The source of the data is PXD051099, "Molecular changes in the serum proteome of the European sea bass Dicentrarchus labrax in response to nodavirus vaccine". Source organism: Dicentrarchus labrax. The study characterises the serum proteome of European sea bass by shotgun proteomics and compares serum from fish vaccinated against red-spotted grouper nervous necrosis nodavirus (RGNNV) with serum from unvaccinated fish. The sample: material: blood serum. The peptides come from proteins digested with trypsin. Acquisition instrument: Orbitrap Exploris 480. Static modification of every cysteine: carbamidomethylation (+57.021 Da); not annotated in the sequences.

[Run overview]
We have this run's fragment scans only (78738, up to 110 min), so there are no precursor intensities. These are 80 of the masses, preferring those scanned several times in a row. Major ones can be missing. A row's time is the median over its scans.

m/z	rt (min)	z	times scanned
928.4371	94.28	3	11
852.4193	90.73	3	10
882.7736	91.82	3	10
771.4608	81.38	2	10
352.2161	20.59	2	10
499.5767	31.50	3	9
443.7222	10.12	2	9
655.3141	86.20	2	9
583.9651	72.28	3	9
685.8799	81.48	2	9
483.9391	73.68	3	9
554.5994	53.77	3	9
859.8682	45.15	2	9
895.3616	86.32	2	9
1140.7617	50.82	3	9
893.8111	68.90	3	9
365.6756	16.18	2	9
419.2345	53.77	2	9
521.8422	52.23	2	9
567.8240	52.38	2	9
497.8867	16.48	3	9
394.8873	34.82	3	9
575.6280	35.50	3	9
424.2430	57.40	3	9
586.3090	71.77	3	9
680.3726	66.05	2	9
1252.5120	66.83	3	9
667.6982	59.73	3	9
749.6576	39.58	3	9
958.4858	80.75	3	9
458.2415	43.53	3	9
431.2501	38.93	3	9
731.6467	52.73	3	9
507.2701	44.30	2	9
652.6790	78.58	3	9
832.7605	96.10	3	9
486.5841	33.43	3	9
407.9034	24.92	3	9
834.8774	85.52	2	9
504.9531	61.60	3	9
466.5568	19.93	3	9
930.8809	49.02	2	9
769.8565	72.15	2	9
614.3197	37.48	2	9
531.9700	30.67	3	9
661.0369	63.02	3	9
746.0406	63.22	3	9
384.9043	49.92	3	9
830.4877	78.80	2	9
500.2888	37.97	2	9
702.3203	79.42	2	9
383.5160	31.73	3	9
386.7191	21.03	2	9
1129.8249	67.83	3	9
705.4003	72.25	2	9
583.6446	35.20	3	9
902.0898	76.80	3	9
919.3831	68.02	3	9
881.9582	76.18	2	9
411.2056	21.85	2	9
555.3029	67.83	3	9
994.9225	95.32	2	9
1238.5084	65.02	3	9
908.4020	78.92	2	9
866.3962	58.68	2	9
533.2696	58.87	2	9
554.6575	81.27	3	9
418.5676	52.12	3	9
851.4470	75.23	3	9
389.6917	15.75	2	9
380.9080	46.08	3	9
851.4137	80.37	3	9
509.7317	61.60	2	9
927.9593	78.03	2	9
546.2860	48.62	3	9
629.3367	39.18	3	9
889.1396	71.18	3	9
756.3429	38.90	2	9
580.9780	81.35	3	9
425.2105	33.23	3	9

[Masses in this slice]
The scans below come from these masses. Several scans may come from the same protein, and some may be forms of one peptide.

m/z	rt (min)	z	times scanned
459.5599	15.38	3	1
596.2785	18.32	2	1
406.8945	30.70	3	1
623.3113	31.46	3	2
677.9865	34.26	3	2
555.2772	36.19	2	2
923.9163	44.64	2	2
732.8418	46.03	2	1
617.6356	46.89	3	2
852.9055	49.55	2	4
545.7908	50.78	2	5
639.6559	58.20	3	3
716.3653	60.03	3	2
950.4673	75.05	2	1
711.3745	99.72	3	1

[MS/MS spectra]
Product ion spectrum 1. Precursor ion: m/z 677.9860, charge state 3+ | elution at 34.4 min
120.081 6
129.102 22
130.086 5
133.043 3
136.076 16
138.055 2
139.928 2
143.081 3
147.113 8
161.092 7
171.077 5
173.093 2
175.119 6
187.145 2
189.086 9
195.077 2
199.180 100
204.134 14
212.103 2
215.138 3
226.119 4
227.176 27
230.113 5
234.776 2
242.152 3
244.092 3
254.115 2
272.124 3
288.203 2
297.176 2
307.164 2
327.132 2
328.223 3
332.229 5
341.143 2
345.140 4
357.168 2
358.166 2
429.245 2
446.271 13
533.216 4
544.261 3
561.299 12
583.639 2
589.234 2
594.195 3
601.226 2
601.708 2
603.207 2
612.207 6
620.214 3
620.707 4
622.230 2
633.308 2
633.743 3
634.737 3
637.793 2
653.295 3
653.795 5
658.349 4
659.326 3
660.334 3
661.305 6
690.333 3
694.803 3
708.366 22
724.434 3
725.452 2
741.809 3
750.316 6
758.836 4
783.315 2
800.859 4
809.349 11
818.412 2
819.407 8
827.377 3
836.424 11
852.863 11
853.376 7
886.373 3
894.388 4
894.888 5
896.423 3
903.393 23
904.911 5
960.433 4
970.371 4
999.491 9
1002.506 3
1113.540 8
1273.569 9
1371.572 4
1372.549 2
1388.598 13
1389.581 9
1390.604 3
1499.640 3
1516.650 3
Fragment matches:
147.113  y1
204.134  y2
332.229  y3
446.271  y4
561.299  y5
708.366  y6
836.424  y7
999.491  y8
1113.540  y9
1273.569  y10
1388.598  y11
694.803  y11^2
1516.650  y12
758.836  y12^2
809.349  y13^2
852.863  y14^2
903.393  y15^2
227.176  b2
328.223  b3
129.102  y1-H2O
130.086  y1-NH3
429.245  y4-NH3
818.412  y7-H2O
819.407  y7-NH3
1371.572  y11-NH3
1499.640  y12-NH3
750.316  y12-NH3^2
894.388  y15-H2O^2
894.888  y15-NH3^2
199.180  a2
161.092  internal TS-CO
171.077  internal TS-H2O
187.145  internal IT-CO
189.086  internal TS
212.103  internal TQ-H2O
215.138  internal IT
230.113  internal TQ
244.092  internal QD
327.132  internal TQD-H2O
345.140  internal TQD
120.081  immonium F
133.043  immonium C(cam)
136.076  immonium Y
ID: LITSTQDCNYQFDNKGK 0.99
Source protein: Apolipoprotein Ba (apoba, A0A8C4DSJ0)

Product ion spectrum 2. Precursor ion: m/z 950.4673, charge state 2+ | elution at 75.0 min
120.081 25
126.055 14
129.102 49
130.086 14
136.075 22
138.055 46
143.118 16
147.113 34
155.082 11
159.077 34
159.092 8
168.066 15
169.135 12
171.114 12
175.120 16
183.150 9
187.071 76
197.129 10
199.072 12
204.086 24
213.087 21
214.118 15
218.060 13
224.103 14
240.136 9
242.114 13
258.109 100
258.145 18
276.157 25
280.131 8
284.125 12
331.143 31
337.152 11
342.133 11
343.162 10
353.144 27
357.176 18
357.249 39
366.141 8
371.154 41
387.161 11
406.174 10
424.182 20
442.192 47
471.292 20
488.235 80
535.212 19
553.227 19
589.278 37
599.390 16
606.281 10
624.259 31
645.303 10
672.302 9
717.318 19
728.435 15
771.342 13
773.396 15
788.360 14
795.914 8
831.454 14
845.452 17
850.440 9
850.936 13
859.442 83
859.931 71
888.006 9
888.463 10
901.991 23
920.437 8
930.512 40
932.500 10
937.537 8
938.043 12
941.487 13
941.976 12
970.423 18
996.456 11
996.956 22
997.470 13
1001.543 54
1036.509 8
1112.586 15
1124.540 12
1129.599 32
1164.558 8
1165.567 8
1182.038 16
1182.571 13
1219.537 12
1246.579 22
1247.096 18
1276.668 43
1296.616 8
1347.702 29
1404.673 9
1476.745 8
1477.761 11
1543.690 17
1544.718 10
Fragment matches:
147.113  y1
357.249  y3
471.292  y4
599.390  y5
728.435  y6
930.512  y8
1001.543  y9
1129.599  y10
1276.668  y11
1347.702  y12
1476.745  y13
859.442  y16^2
280.131  b3
337.152  b4
424.182  b5
553.227  b6
624.259  b7
771.342  b8
970.423  b10
1543.690  b15
129.102  y1-H2O
130.086  y1-NH3
1112.586  y10-NH3
773.396  y14-H2O^2
850.440  y16-H2O^2
850.936  y16-NH3^2
406.174  b5-H2O
535.212  b6-H2O
155.082  a2
224.103  internal PGS-H2O
242.114  internal PGS
371.154  internal PGSE
442.192  internal PGSEA
120.081  immonium F
1477.761  y13+i
ID: [Gln->pyro-Glu]-QAPGSEAFQAAMEKNPLK 0.99
Source protein: Apolipoprotein Ba (apoba, A0A8C4DSJ0)

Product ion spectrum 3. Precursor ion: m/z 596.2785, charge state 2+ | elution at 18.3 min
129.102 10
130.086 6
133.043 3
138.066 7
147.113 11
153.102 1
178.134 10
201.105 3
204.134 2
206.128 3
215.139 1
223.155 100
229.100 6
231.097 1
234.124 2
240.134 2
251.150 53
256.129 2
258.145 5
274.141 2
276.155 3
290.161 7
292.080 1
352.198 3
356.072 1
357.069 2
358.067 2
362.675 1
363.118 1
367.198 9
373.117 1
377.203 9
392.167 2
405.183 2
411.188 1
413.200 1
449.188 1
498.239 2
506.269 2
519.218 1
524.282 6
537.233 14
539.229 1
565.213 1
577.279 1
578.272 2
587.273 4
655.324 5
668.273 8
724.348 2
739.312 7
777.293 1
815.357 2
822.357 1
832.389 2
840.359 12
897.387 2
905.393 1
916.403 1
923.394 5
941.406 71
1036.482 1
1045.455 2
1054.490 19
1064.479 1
Fragment matches:
147.113  y1
276.155  y2
377.203  y3
537.233  y4
668.273  y5
739.312  y6
840.359  y7
941.406  y8
1054.490  y9
251.150  b2
352.198  b3
524.282  b5
655.324  b6
815.357  b7
916.403  b8
129.102  y1-H2O
130.086  y1-NH3
258.145  y2-H2O
519.218  y4-H2O
923.394  y8-H2O
1036.482  y9-H2O
506.269  b5-H2O
223.155  a2
587.273  parent-H2O^2
215.139  internal IT
231.097  internal TE
256.129  internal TTA-H2O
274.141  internal TTA
292.080  internal MC
363.118  internal AMC
405.183  internal TTAM
133.043  immonium C(cam)
ID: HITTAMCTEK 0.99
Source protein: Apolipoprotein Ba (apoba, A0A8C4DSJ0)

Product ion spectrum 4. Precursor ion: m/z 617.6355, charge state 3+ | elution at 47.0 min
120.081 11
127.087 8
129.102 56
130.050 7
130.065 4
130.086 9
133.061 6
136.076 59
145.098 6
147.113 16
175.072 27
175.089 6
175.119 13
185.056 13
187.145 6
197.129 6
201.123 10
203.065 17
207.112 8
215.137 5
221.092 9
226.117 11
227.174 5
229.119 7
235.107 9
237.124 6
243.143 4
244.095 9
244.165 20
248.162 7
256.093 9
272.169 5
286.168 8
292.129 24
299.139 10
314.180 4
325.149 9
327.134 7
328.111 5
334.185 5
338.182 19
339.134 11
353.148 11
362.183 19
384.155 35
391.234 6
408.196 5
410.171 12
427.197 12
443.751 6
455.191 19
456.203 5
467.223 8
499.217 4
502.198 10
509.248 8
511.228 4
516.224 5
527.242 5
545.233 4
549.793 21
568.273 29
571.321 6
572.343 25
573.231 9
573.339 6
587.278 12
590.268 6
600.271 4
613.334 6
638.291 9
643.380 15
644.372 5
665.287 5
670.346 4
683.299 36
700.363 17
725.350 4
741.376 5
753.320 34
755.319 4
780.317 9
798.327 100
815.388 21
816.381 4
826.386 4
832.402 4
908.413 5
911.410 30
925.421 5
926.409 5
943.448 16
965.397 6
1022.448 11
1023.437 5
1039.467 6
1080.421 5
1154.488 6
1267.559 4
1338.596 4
Fragment matches:
147.113  y1
248.162  y2
572.343  y5
643.380  y6
443.751  y8^2
549.793  y10^2
362.183  b3
509.248  b4
638.291  b5
753.320  b6
965.397  b8
1080.421  b9
129.102  y1-H2O
130.086  y1-NH3
207.112  b2-H2O
197.129  a2
334.185  a3
120.081  immonium F
ID: [Gln->pyro-Glu]-QLHFEDPDDKAPVQTK 0.99
Source protein: Apolipoprotein Ba (apoba, A0A8C4DSJ0)
Probable second peptide in the scan: DSANKALDQLDDTEYR/3 at m/z 618.62, with y1 175.119, b2 203.065, y2 338.182, y3 467.223, y4 568.273, b6 587.278, y5 683.299, b7 700.363, y6 798.327, b8 815.388, y7 911.410, b9 943.448, y8 1039.467, y9 1154.488

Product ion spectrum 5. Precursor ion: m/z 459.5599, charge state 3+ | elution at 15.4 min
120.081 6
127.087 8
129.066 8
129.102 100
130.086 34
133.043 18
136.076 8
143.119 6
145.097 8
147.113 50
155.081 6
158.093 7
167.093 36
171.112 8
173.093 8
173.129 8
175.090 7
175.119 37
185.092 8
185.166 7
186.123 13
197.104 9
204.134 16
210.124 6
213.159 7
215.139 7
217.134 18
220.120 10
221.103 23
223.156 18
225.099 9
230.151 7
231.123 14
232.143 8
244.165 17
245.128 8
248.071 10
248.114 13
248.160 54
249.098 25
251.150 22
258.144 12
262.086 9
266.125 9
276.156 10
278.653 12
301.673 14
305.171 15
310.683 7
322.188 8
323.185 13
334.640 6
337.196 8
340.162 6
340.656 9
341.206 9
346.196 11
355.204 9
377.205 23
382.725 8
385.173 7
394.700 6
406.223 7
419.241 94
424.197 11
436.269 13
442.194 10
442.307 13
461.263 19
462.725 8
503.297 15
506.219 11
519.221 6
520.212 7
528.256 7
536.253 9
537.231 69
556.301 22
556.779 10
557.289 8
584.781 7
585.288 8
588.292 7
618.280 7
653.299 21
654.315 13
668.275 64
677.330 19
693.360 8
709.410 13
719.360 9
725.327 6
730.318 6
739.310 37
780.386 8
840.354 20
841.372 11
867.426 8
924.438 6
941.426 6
Against scan 3, the neutral mass is about 185.12 Da heavier. Shared peaks include scan 3's y1, y2, y3, y4, y5, y6 and y7. Moved by the same mass: scan 3's b2 to 436.269 (b4 here), b5 to 709.410 (b7 here).
Fragment matches:
147.113  y1
276.156  y2
377.205  y3
537.231  y4
668.275  y5
334.640  y5^2
739.310  y6
840.354  y7
186.123  b2
323.185  b3
436.269  b4
709.410  b7
355.204  b7^2
129.102  y1-H2O
130.086  y1-NH3
258.144  y2-H2O
519.221  y4-H2O
520.212  y4-NH3
305.171  b3-H2O
419.241  b4-NH3
210.124  b4-NH3^2
310.683  b6-H2O^2
346.196  b7-H2O^2
133.043  immonium C(cam)
ID: GKHITTAMCTEK 0.99
Source protein: Apolipoprotein Ba (apoba, A0A8C4DSJ0)

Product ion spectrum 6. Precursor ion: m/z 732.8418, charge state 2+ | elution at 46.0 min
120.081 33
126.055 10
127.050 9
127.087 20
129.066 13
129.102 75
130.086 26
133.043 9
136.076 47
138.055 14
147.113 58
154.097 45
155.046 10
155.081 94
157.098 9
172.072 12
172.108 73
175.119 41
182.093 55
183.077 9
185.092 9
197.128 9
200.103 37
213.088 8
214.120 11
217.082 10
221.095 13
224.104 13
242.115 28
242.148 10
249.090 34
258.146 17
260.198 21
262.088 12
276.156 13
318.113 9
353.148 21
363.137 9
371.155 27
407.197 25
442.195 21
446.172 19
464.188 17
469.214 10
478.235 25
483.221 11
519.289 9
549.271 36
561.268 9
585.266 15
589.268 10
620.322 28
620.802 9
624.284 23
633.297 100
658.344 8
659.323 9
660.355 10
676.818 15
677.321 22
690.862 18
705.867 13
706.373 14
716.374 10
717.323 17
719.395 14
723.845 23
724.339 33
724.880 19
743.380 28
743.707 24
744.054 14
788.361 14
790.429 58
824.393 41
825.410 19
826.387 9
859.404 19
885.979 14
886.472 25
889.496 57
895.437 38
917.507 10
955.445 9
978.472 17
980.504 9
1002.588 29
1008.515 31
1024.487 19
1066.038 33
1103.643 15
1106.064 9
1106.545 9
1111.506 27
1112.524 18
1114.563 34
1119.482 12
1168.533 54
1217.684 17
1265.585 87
Fragment matches:
147.113  y1
276.156  y2
407.197  y3
478.235  y4
549.271  y5
824.393  y7
895.437  y8
1024.487  y9
1111.506  y10
1168.533  y11
1265.585  y12
633.297  y12^2
200.103  b2
788.361  b8
129.102  y1-H2O
130.086  y1-NH3
258.146  y2-H2O
659.323  y6-H2O
624.284  y12-H2O^2
182.093  b2-H2O
183.077  b2-NH3
172.108  a2
723.845  parent-H2O^2
724.339  parent-NH3^2
224.104  internal PGS-H2O
242.115  internal PGS
371.155  internal PGSE
442.195  internal PGSEA
120.081  immonium F
ID: QAPGSEAFQAAMEK 0.99
Source protein: Apolipoprotein Ba (apoba, A0A8C4DSJ0)
Probable second peptide in the scan: M[Oxidation]TNTLVAVTGSEVK/2 at m/z 733.38, with b2 249.090, b3 363.137, y6 620.322, y7 719.395, y8 790.429, y9 889.496, y10 1002.588, y12 1217.684

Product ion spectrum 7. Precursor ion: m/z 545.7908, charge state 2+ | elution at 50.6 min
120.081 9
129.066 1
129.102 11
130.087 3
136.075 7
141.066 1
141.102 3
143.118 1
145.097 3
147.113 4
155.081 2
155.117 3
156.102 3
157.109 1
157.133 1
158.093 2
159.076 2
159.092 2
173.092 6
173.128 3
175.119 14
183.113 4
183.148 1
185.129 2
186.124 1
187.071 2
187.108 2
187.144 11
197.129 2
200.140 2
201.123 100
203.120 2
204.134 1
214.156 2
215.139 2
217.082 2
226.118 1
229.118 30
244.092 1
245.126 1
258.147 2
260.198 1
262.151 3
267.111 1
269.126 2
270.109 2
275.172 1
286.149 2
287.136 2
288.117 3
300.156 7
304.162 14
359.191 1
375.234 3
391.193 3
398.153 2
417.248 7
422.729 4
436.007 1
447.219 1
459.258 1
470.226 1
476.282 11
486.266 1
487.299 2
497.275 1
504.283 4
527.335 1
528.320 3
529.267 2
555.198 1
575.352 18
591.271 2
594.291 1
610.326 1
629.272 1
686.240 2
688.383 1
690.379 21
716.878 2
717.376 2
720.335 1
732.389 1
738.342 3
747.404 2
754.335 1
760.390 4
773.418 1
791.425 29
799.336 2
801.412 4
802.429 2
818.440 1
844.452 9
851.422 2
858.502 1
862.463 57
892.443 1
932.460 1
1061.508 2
Fragment matches:
175.119  y1
262.151  y2
375.234  y3
476.282  y4
575.352  y5
690.379  y6
791.425  y7
862.463  y8
229.118  b2
300.156  b3
157.109  y1-H2O
158.093  y1-NH3
245.126  y2-NH3
459.258  y4-NH3
773.418  y7-H2O
844.452  y8-H2O
422.729  y8-H2O^2
201.123  a2
145.097  internal AT-CO
155.081  internal AT-H2O
157.133  internal IA-CO
173.092  internal AT
185.129  internal IA
187.144  internal TL-CO
197.129  internal TL-H2O
215.139  internal TL
217.082  internal TD
270.109  internal ATD-H2O
288.117  internal ATD
ID: DIATDVTLSR 0.99
Source protein: Apolipoprotein Ba (apoba, A0A8C4DSJ0)

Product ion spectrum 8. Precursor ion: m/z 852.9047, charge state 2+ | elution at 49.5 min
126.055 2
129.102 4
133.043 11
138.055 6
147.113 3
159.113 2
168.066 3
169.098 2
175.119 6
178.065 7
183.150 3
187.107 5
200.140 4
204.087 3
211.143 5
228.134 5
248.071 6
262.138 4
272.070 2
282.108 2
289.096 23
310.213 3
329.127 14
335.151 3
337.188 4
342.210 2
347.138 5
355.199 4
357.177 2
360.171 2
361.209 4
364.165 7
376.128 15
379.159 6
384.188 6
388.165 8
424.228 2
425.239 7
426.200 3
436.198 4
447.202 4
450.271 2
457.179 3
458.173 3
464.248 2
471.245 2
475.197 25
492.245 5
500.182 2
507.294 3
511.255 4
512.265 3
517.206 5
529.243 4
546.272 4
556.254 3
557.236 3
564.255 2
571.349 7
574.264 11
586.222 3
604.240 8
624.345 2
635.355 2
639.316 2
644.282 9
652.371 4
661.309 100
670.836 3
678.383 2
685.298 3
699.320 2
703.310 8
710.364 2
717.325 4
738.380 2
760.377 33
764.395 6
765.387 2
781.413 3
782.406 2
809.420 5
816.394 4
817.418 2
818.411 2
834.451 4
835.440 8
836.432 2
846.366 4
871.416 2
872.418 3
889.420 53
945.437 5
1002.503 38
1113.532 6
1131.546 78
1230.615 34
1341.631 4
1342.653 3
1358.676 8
Fragment matches:
175.119  y1
335.151  y2
436.198  y3
564.255  y4
661.309  y5
760.377  y6
889.420  y7
1002.503  y8
1131.546  y9
1230.615  y10
1358.676  y11
187.107  b2
347.138  b3
475.197  b4
574.264  b5
703.310  b6
816.394  b7
945.437  b8
644.282  y5-NH3
871.416  y7-H2O
1113.532  y9-H2O
670.836  y11-H2O^2
169.098  b2-H2O
329.127  b3-H2O
458.173  b4-NH3
556.254  b5-H2O
557.236  b5-NH3
685.298  b6-H2O
159.113  a2
447.202  a4
546.272  a5
200.140  internal QV-CO
228.134  internal QV
248.071  internal SC
289.096  internal CQ
357.177  internal QVE
376.128  internal SCQ
388.165  internal CQV
471.245  internal VEIE
517.206  internal CQVE
133.043  immonium C(cam)
ID: VSCQVEIEVPQTCR 0.99
Source protein: Apolipoprotein Ba (apoba, A0A8C4DSJ0)

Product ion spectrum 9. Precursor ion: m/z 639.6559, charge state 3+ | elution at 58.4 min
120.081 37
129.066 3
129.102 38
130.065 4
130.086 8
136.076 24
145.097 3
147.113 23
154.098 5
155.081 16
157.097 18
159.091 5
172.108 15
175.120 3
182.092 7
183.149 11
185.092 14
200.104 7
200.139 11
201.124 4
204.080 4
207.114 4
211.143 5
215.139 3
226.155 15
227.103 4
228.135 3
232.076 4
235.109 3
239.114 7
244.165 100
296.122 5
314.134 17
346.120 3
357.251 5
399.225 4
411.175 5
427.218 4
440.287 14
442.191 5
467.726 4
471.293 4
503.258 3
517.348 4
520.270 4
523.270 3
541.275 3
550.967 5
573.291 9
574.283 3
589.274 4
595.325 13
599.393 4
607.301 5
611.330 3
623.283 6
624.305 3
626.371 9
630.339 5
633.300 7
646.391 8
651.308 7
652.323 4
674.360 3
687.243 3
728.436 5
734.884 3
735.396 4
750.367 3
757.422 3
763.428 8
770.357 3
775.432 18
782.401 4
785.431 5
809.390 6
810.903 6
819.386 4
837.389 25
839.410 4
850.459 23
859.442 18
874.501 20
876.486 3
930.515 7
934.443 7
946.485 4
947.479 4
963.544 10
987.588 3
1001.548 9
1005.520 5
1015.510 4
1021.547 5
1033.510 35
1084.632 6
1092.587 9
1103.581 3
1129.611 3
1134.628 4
Against scan 2, the neutral mass is about 17.03 Da heavier. Recurring here: that scan's y3, y4, y5, y6, y8, y9, y10 and y16^2.
Fragment matches:
147.113  y1
357.251  y3
471.293  y4
599.393  y5
728.436  y6
930.515  y8
1001.548  y9
1129.611  y10
674.360  y12^2
782.401  y14^2
810.903  y15^2
859.442  y16^2
573.291  y16^3
200.104  b2
129.102  y1-H2O
130.086  y1-NH3
182.092  b2-H2O
623.283  b7-H2O
770.357  b8-H2O
172.108  a2
120.081  immonium F
ID: QAPGSEAFQAAMEKNPLK 0.95
Source protein: Apolipoprotein Ba (apoba, A0A8C4DSJ0)

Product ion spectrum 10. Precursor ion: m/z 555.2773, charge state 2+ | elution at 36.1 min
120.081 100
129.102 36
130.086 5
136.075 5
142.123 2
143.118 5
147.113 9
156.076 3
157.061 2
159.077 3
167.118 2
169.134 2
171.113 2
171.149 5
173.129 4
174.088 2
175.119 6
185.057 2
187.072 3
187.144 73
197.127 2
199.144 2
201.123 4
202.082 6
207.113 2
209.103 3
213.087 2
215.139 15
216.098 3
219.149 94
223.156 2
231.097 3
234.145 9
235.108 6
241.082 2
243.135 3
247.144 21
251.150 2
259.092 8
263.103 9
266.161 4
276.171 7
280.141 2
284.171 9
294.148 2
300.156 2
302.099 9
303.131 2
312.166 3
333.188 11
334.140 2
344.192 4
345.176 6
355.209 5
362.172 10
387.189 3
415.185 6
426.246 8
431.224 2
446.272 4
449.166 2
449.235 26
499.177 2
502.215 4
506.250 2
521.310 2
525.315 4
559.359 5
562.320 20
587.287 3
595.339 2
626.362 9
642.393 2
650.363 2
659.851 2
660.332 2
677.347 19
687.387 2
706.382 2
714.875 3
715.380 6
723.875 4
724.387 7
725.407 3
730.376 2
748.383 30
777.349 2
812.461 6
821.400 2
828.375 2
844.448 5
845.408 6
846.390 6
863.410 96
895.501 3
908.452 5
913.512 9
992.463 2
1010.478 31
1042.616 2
Fragment matches:
147.113  y1
234.145  y2
449.235  y4
562.320  y5
677.347  y6
748.383  y7
863.410  y8
1010.478  y9
247.144  b2
362.172  b3
129.102  y1-H2O
130.086  y1-NH3
344.192  y3-H2O
345.176  y3-NH3
431.224  y4-H2O
730.376  y7-H2O
846.390  y8-NH3
992.463  y9-H2O
219.149  a2
159.077  internal DA-CO
173.129  internal LS-CO
187.072  internal DA
201.123  internal LS
216.098  internal SQ
235.108  internal FD-CO
263.103  internal FD
300.156  internal ADL
302.099  internal DAD
303.131  internal SQS
334.140  internal FDA
387.189  internal ADLS
415.185  internal DADL
449.166  internal FDAD
120.081  immonium F
ID: VFDADLSQSK 0.99
Source protein: Apolipoprotein Ba (apoba, A0A8C4DSJ0)
Probable second peptide in the scan: TLEEFKTSVTVAAHK/3 at m/z 554.30, with b2 215.139, y2 284.171, y3 355.209, y4 426.246, y5 525.315, y6 626.362, y8 812.461, y9 913.512

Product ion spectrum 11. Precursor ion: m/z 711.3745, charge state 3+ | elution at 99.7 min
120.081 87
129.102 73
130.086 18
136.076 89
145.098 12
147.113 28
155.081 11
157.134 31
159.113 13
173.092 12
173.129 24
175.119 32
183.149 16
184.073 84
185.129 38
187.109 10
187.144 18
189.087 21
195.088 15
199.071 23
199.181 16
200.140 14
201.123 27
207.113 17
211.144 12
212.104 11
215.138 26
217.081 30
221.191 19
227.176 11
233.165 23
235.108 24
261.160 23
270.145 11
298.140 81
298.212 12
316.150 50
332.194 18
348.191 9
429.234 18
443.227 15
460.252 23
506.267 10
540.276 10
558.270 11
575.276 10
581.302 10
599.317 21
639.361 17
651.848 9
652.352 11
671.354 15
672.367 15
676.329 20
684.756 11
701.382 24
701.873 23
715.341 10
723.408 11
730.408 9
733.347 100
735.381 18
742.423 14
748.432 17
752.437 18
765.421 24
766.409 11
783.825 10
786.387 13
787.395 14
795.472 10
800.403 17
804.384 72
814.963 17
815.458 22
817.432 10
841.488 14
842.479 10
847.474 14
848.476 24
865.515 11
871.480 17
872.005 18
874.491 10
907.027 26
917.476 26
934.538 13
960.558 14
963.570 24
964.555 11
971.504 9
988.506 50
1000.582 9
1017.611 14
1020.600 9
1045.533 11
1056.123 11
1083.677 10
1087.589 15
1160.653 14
Fragment matches:
147.113  y1
332.194  y3
460.252  y4
575.276  y5
676.329  y6
733.347  y7
804.384  y8
917.476  y9
988.506  y10
1087.589  y11
701.873  y14^2
217.081  b2
316.150  b3
429.234  b4
730.408  b7
817.432  b8
1045.533  b10
129.102  y1-H2O
130.086  y1-NH3
443.227  y4-NH3
715.341  y7-H2O
786.387  y8-H2O
800.403  y16-NH3^2
199.071  b2-H2O
298.140  b3-H2O
189.087  a2
ID: DTVLSTLSDLVALAGTDQGQK 0.99
Source protein: Apolipoprotein Ba (apoba, A0A8C4DSJ0)

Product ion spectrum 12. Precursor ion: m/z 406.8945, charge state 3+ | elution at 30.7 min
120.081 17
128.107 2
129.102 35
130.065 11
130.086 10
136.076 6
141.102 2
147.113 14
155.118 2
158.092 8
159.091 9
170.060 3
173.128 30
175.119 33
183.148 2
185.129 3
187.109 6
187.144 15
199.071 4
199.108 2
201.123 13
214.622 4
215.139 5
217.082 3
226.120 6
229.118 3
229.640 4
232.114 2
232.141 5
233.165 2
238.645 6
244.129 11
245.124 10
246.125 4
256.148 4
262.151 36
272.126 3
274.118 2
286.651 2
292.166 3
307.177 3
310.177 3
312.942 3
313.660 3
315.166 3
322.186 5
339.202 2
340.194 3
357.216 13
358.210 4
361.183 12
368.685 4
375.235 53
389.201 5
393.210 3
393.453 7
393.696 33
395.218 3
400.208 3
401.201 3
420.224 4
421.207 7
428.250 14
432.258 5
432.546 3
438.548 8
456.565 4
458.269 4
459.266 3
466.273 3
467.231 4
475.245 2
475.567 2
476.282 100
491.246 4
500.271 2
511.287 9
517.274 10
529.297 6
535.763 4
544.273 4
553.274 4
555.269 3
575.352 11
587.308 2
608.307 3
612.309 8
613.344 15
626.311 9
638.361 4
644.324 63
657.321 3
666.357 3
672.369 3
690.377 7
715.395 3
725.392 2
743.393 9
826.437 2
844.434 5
Compared with scan 7, this peptide measures about 128.09 Da heavier. Shared peaks include that scan's y1, y2, y3, y4, y5 and y6. Shifted by that mass: scan 7's b2 to 357.216 (b3 here), b3 to 428.250 (b4 here).
Fragment matches:
175.119  y1
262.151  y2
375.235  y3
476.282  y4
238.645  y4^2
575.352  y5
690.377  y6
244.129  b2
357.216  b3
428.250  b4
529.297  b5
644.324  b6
743.393  b7
844.434  b8
158.092  y1-NH3
245.124  y2-NH3
358.210  y3-NH3
458.269  y4-H2O
229.640  y4-H2O^2
672.369  y6-H2O
226.120  b2-H2O
339.202  b3-H2O
511.287  b5-H2O
256.148  b5-H2O^2
626.311  b6-H2O
313.660  b6-H2O^2
826.437  b8-H2O
715.395  a7
173.128  internal VT-CO
185.129  internal IA
187.144  internal TL-CO
199.071  internal TD-H2O
201.123  internal VT
215.139  internal TL
217.082  internal TD
229.118  internal DI
401.201  internal DIAT
ID: KDIATDVTLSR 0.99
Source protein: Apolipoprotein Ba (apoba, A0A8C4DSJ0)

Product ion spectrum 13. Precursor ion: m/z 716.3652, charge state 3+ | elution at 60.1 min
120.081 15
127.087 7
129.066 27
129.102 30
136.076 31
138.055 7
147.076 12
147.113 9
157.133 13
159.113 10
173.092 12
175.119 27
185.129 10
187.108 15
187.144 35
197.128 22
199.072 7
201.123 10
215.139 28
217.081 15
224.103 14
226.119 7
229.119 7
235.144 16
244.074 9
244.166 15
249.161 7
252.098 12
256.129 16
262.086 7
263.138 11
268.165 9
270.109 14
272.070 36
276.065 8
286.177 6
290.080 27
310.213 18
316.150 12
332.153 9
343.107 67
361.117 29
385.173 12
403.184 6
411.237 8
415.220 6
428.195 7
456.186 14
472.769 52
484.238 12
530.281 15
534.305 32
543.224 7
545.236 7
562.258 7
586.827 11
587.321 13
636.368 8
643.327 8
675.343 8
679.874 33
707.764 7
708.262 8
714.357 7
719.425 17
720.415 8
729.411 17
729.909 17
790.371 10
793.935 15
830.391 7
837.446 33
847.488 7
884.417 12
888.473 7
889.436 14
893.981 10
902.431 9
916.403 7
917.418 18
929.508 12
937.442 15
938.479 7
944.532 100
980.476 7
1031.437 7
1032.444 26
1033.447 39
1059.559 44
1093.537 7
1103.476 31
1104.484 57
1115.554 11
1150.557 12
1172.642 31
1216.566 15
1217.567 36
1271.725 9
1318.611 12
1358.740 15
Fragment matches:
175.119  y1
534.305  y4
719.425  y6
847.488  y7
944.532  y8
472.769  y8^2
1059.559  y9
530.281  y9^2
1172.642  y10
586.827  y10^2
1271.725  y11
1358.740  y12
679.874  y12^2
729.411  y13^2
793.935  y14^2
837.446  y15^2
893.981  y16^2
929.508  y17^2
290.080  b2
361.117  b3
272.070  b2-H2O
343.107  b3-H2O
456.186  b4-H2O
543.224  b5-H2O
262.086  a2
157.133  internal AL-CO
159.113  internal VS-CO
185.129  internal AL
187.108  internal VS
197.128  internal PV
199.072  internal SE-H2O
201.123  internal LS
217.081  internal SE
226.119  internal PQ
229.119  internal EV
235.144  internal VY-CO
263.138  internal VY
268.165  internal VSV-H2O
286.177  internal VSV
316.150  internal SEV
403.184  internal SEVS
411.237  internal PQGK
415.220  internal EVSV
136.076  immonium Y
729.909  y13^2+i
ID: ECALSEVSVIDPQGKPVYR 0.99
Source protein: Apolipoprotein Ba (apoba, A0A8C4DSJ0)

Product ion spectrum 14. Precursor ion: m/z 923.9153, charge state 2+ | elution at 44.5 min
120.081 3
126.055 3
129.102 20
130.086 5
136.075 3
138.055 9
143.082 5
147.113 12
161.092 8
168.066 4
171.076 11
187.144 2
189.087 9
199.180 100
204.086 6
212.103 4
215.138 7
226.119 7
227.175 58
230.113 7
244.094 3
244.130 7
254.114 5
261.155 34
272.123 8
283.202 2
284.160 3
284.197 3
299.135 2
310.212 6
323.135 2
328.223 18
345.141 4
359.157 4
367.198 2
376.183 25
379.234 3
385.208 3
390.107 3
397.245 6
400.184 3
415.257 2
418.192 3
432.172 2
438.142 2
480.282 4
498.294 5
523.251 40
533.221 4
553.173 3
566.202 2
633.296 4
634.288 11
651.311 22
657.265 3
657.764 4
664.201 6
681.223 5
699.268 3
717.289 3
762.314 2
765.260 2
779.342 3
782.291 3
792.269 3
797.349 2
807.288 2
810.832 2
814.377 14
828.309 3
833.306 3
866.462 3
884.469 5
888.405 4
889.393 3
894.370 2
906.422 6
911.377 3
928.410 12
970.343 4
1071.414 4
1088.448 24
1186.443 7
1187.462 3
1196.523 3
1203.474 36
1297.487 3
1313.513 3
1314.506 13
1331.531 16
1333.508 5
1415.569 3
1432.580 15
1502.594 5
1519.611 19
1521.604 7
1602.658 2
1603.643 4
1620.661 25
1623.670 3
Against scan 1, the neutral mass is about 185.12 Da lighter. Recurring here: that scan's b2, b3 and y1. Shifted by that mass: that scan's y4 to 261.155 (y2 here), y5 to 376.183 (y3 here), y6 to 523.251 (y4 here), y7 to 651.311 (y5 here), y8 to 814.377 (y6 here).
Fragment matches:
147.113  y1
261.155  y2
376.183  y3
523.251  y4
651.311  y5
814.377  y6
928.410  y7
1088.448  y8
1203.474  y9
1331.531  y10
1432.580  y11
1519.611  y12
1620.661  y13
810.832  y13^2
227.175  b2
328.223  b3
415.257  b4
1196.523  b10
129.102  y1-H2O
130.086  y1-NH3
244.130  y2-NH3
359.157  y3-NH3
633.296  y5-H2O
634.288  y5-NH3
797.349  y6-NH3
1071.414  y8-NH3
1186.443  y9-NH3
1313.513  y10-H2O
1314.506  y10-NH3
657.265  y10-H2O^2
1502.594  y12-NH3
1602.658  y13-H2O
1603.643  y13-NH3
310.212  b3-H2O
397.245  b4-H2O
498.294  b5-H2O
199.180  a2
161.092  internal TS-CO
171.076  internal TS-H2O
187.144  internal IT-CO
189.087  internal TS
212.103  internal TQ-H2O
215.138  internal IT
230.113  internal TQ
244.094  internal QD
345.141  internal TQD
390.107  internal DCN
418.192  internal TSTQ
432.172  internal STQD
438.142  internal CNY
553.173  internal DCNY
566.202  internal CNYQ
120.081  immonium F
136.075  immonium Y
657.764  y10-H2O^2+i
ID: LITSTQDCNYQFDNK 0.99
Source protein: Apolipoprotein Ba (apoba, A0A8C4DSJ0)

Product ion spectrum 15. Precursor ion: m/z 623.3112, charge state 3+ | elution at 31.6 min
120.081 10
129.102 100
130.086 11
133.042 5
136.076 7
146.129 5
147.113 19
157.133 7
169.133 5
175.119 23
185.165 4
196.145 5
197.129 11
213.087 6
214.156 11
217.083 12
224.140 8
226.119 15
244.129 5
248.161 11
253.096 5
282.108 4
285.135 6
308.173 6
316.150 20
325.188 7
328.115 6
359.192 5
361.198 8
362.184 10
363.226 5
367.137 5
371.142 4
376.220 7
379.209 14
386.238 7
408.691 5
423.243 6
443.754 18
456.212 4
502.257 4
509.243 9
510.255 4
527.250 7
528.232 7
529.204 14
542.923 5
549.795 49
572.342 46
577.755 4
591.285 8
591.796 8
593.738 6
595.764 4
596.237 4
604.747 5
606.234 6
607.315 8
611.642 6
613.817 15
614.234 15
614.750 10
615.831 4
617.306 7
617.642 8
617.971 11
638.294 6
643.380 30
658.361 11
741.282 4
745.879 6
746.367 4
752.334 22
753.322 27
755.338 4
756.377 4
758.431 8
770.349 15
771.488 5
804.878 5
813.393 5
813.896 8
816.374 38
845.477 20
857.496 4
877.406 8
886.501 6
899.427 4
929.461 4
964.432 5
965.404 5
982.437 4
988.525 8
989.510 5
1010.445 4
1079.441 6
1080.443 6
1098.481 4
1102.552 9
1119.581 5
Compared with scan 4, the neutral mass is about 17.03 Da heavier. The peaks in common include that scan's y1, y2, y5, y6, y8^2 and y10^2. Moved by the same mass: that scan's b3 to 379.209, b6 to 770.349, b8 to 982.437.
Fragment matches:
147.113  y1
248.161  y2
376.220  y3
572.342  y5
643.380  y6
386.238  y7^2
886.501  y8
443.754  y8^2
549.795  y10^2
607.315  y11^2
813.896  y14^2
379.209  b3
770.349  b6
982.437  b8
129.102  y1-H2O
130.086  y1-NH3
359.192  y3-NH3
224.140  b2-H2O
361.198  b3-H2O
362.184  b3-NH3
638.294  b5-NH3
752.334  b6-H2O
753.322  b6-NH3
965.404  b8-NH3
1079.441  b9-H2O
1080.443  b9-NH3
214.156  a2
617.306  parent-H2O^3
617.642  parent-NH3^3
169.133  internal PV-CO
197.129  internal PV
213.087  internal DP
244.129  internal DK
285.135  internal HF
325.188  internal PVQ
328.115  internal DPD
456.212  internal PDDK
527.250  internal PDDKA
529.204  internal HFED
120.081  immonium F
617.971  parent-NH3^3+i
ID: QLHFEDPDDKAPVQTK 0.99
Source protein: Apolipoprotein Ba (apoba, A0A8C4DSJ0)

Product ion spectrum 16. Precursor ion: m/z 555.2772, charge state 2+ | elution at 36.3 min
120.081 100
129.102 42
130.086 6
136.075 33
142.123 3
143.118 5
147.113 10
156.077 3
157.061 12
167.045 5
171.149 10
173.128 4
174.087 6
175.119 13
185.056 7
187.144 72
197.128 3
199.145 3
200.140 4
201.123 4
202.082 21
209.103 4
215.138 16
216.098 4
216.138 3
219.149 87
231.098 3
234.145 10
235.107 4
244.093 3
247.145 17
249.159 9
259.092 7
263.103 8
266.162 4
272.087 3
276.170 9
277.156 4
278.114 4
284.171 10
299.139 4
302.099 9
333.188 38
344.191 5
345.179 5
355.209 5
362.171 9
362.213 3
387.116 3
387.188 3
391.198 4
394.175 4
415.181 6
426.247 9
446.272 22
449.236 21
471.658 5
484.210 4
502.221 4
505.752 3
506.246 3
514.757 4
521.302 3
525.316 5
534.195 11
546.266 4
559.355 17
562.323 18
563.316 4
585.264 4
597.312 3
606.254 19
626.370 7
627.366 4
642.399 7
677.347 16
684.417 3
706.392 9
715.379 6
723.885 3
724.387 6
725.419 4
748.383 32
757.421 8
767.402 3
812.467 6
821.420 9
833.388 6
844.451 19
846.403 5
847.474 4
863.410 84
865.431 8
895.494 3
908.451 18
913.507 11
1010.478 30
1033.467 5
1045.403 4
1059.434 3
The same precursor as scan 10 and at about the same time. Shared peaks include that scan's y1, y2, y4, y5, y6, y7, y8 and y9.
Fragment matches:
147.113  y1
234.145  y2
449.236  y4
562.323  y5
677.347  y6
748.383  y7
863.410  y8
1010.478  y9
247.145  b2
362.171  b3
129.102  y1-H2O
130.086  y1-NH3
216.138  y2-H2O
344.191  y3-H2O
345.179  y3-NH3
219.149  a2
302.099  internal DAD
387.188  internal ADLS
415.181  internal DADL
120.081  immonium F
ID: VFDADLSQSK 0.99
Source protein: Apolipoprotein Ba (apoba, A0A8C4DSJ0)
Probable second peptide in the scan: SNSDM[Oxidation]LIGTR/2 at m/z 555.27, with y1 175.119, b2 202.082, y3 333.188, y4 446.272, y5 559.355, y6 706.392, y7 821.420, y8 908.451

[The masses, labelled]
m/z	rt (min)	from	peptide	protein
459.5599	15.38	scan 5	GKHITTAMCTEK	apoba
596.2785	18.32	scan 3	HITTAMCTEK	apoba
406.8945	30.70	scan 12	KDIATDVTLSR	apoba
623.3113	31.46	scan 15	QLHFEDPDDKAPVQTK	apoba
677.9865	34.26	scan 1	LITSTQDCNYQFDNKGK	apoba
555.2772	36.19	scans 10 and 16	VFDADLSQSK	apoba
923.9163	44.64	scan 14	LITSTQDCNYQFDNK	apoba
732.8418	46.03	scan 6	QAPGSEAFQAAMEK	apoba
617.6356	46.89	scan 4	[Gln->pyro-Glu]-QLHFEDPDDKAPVQTK	apoba
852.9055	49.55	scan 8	VSCQVEIEVPQTCR	apoba
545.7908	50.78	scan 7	DIATDVTLSR	apoba
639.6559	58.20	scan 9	QAPGSEAFQAAMEKNPLK	apoba
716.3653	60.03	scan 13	ECALSEVSVIDPQGKPVYR	apoba
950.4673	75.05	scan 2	[Gln->pyro-Glu]-QAPGSEAFQAAMEKNPLK	apoba
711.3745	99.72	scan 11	DTVLSTLSDLVALAGTDQGQK	apoba

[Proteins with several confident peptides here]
- Scans 1, 2, 3, 4, 5, 6, 7, 8, 9, 10, 11, 12, 13, 14, 15 and 16: 13 peptides of Apolipoprotein Ba (apoba, A0A8C4DSJ0). These scans cover residues 65-78, 85-121, 183-193, 224-250 and 283-329 of its 4412 residues.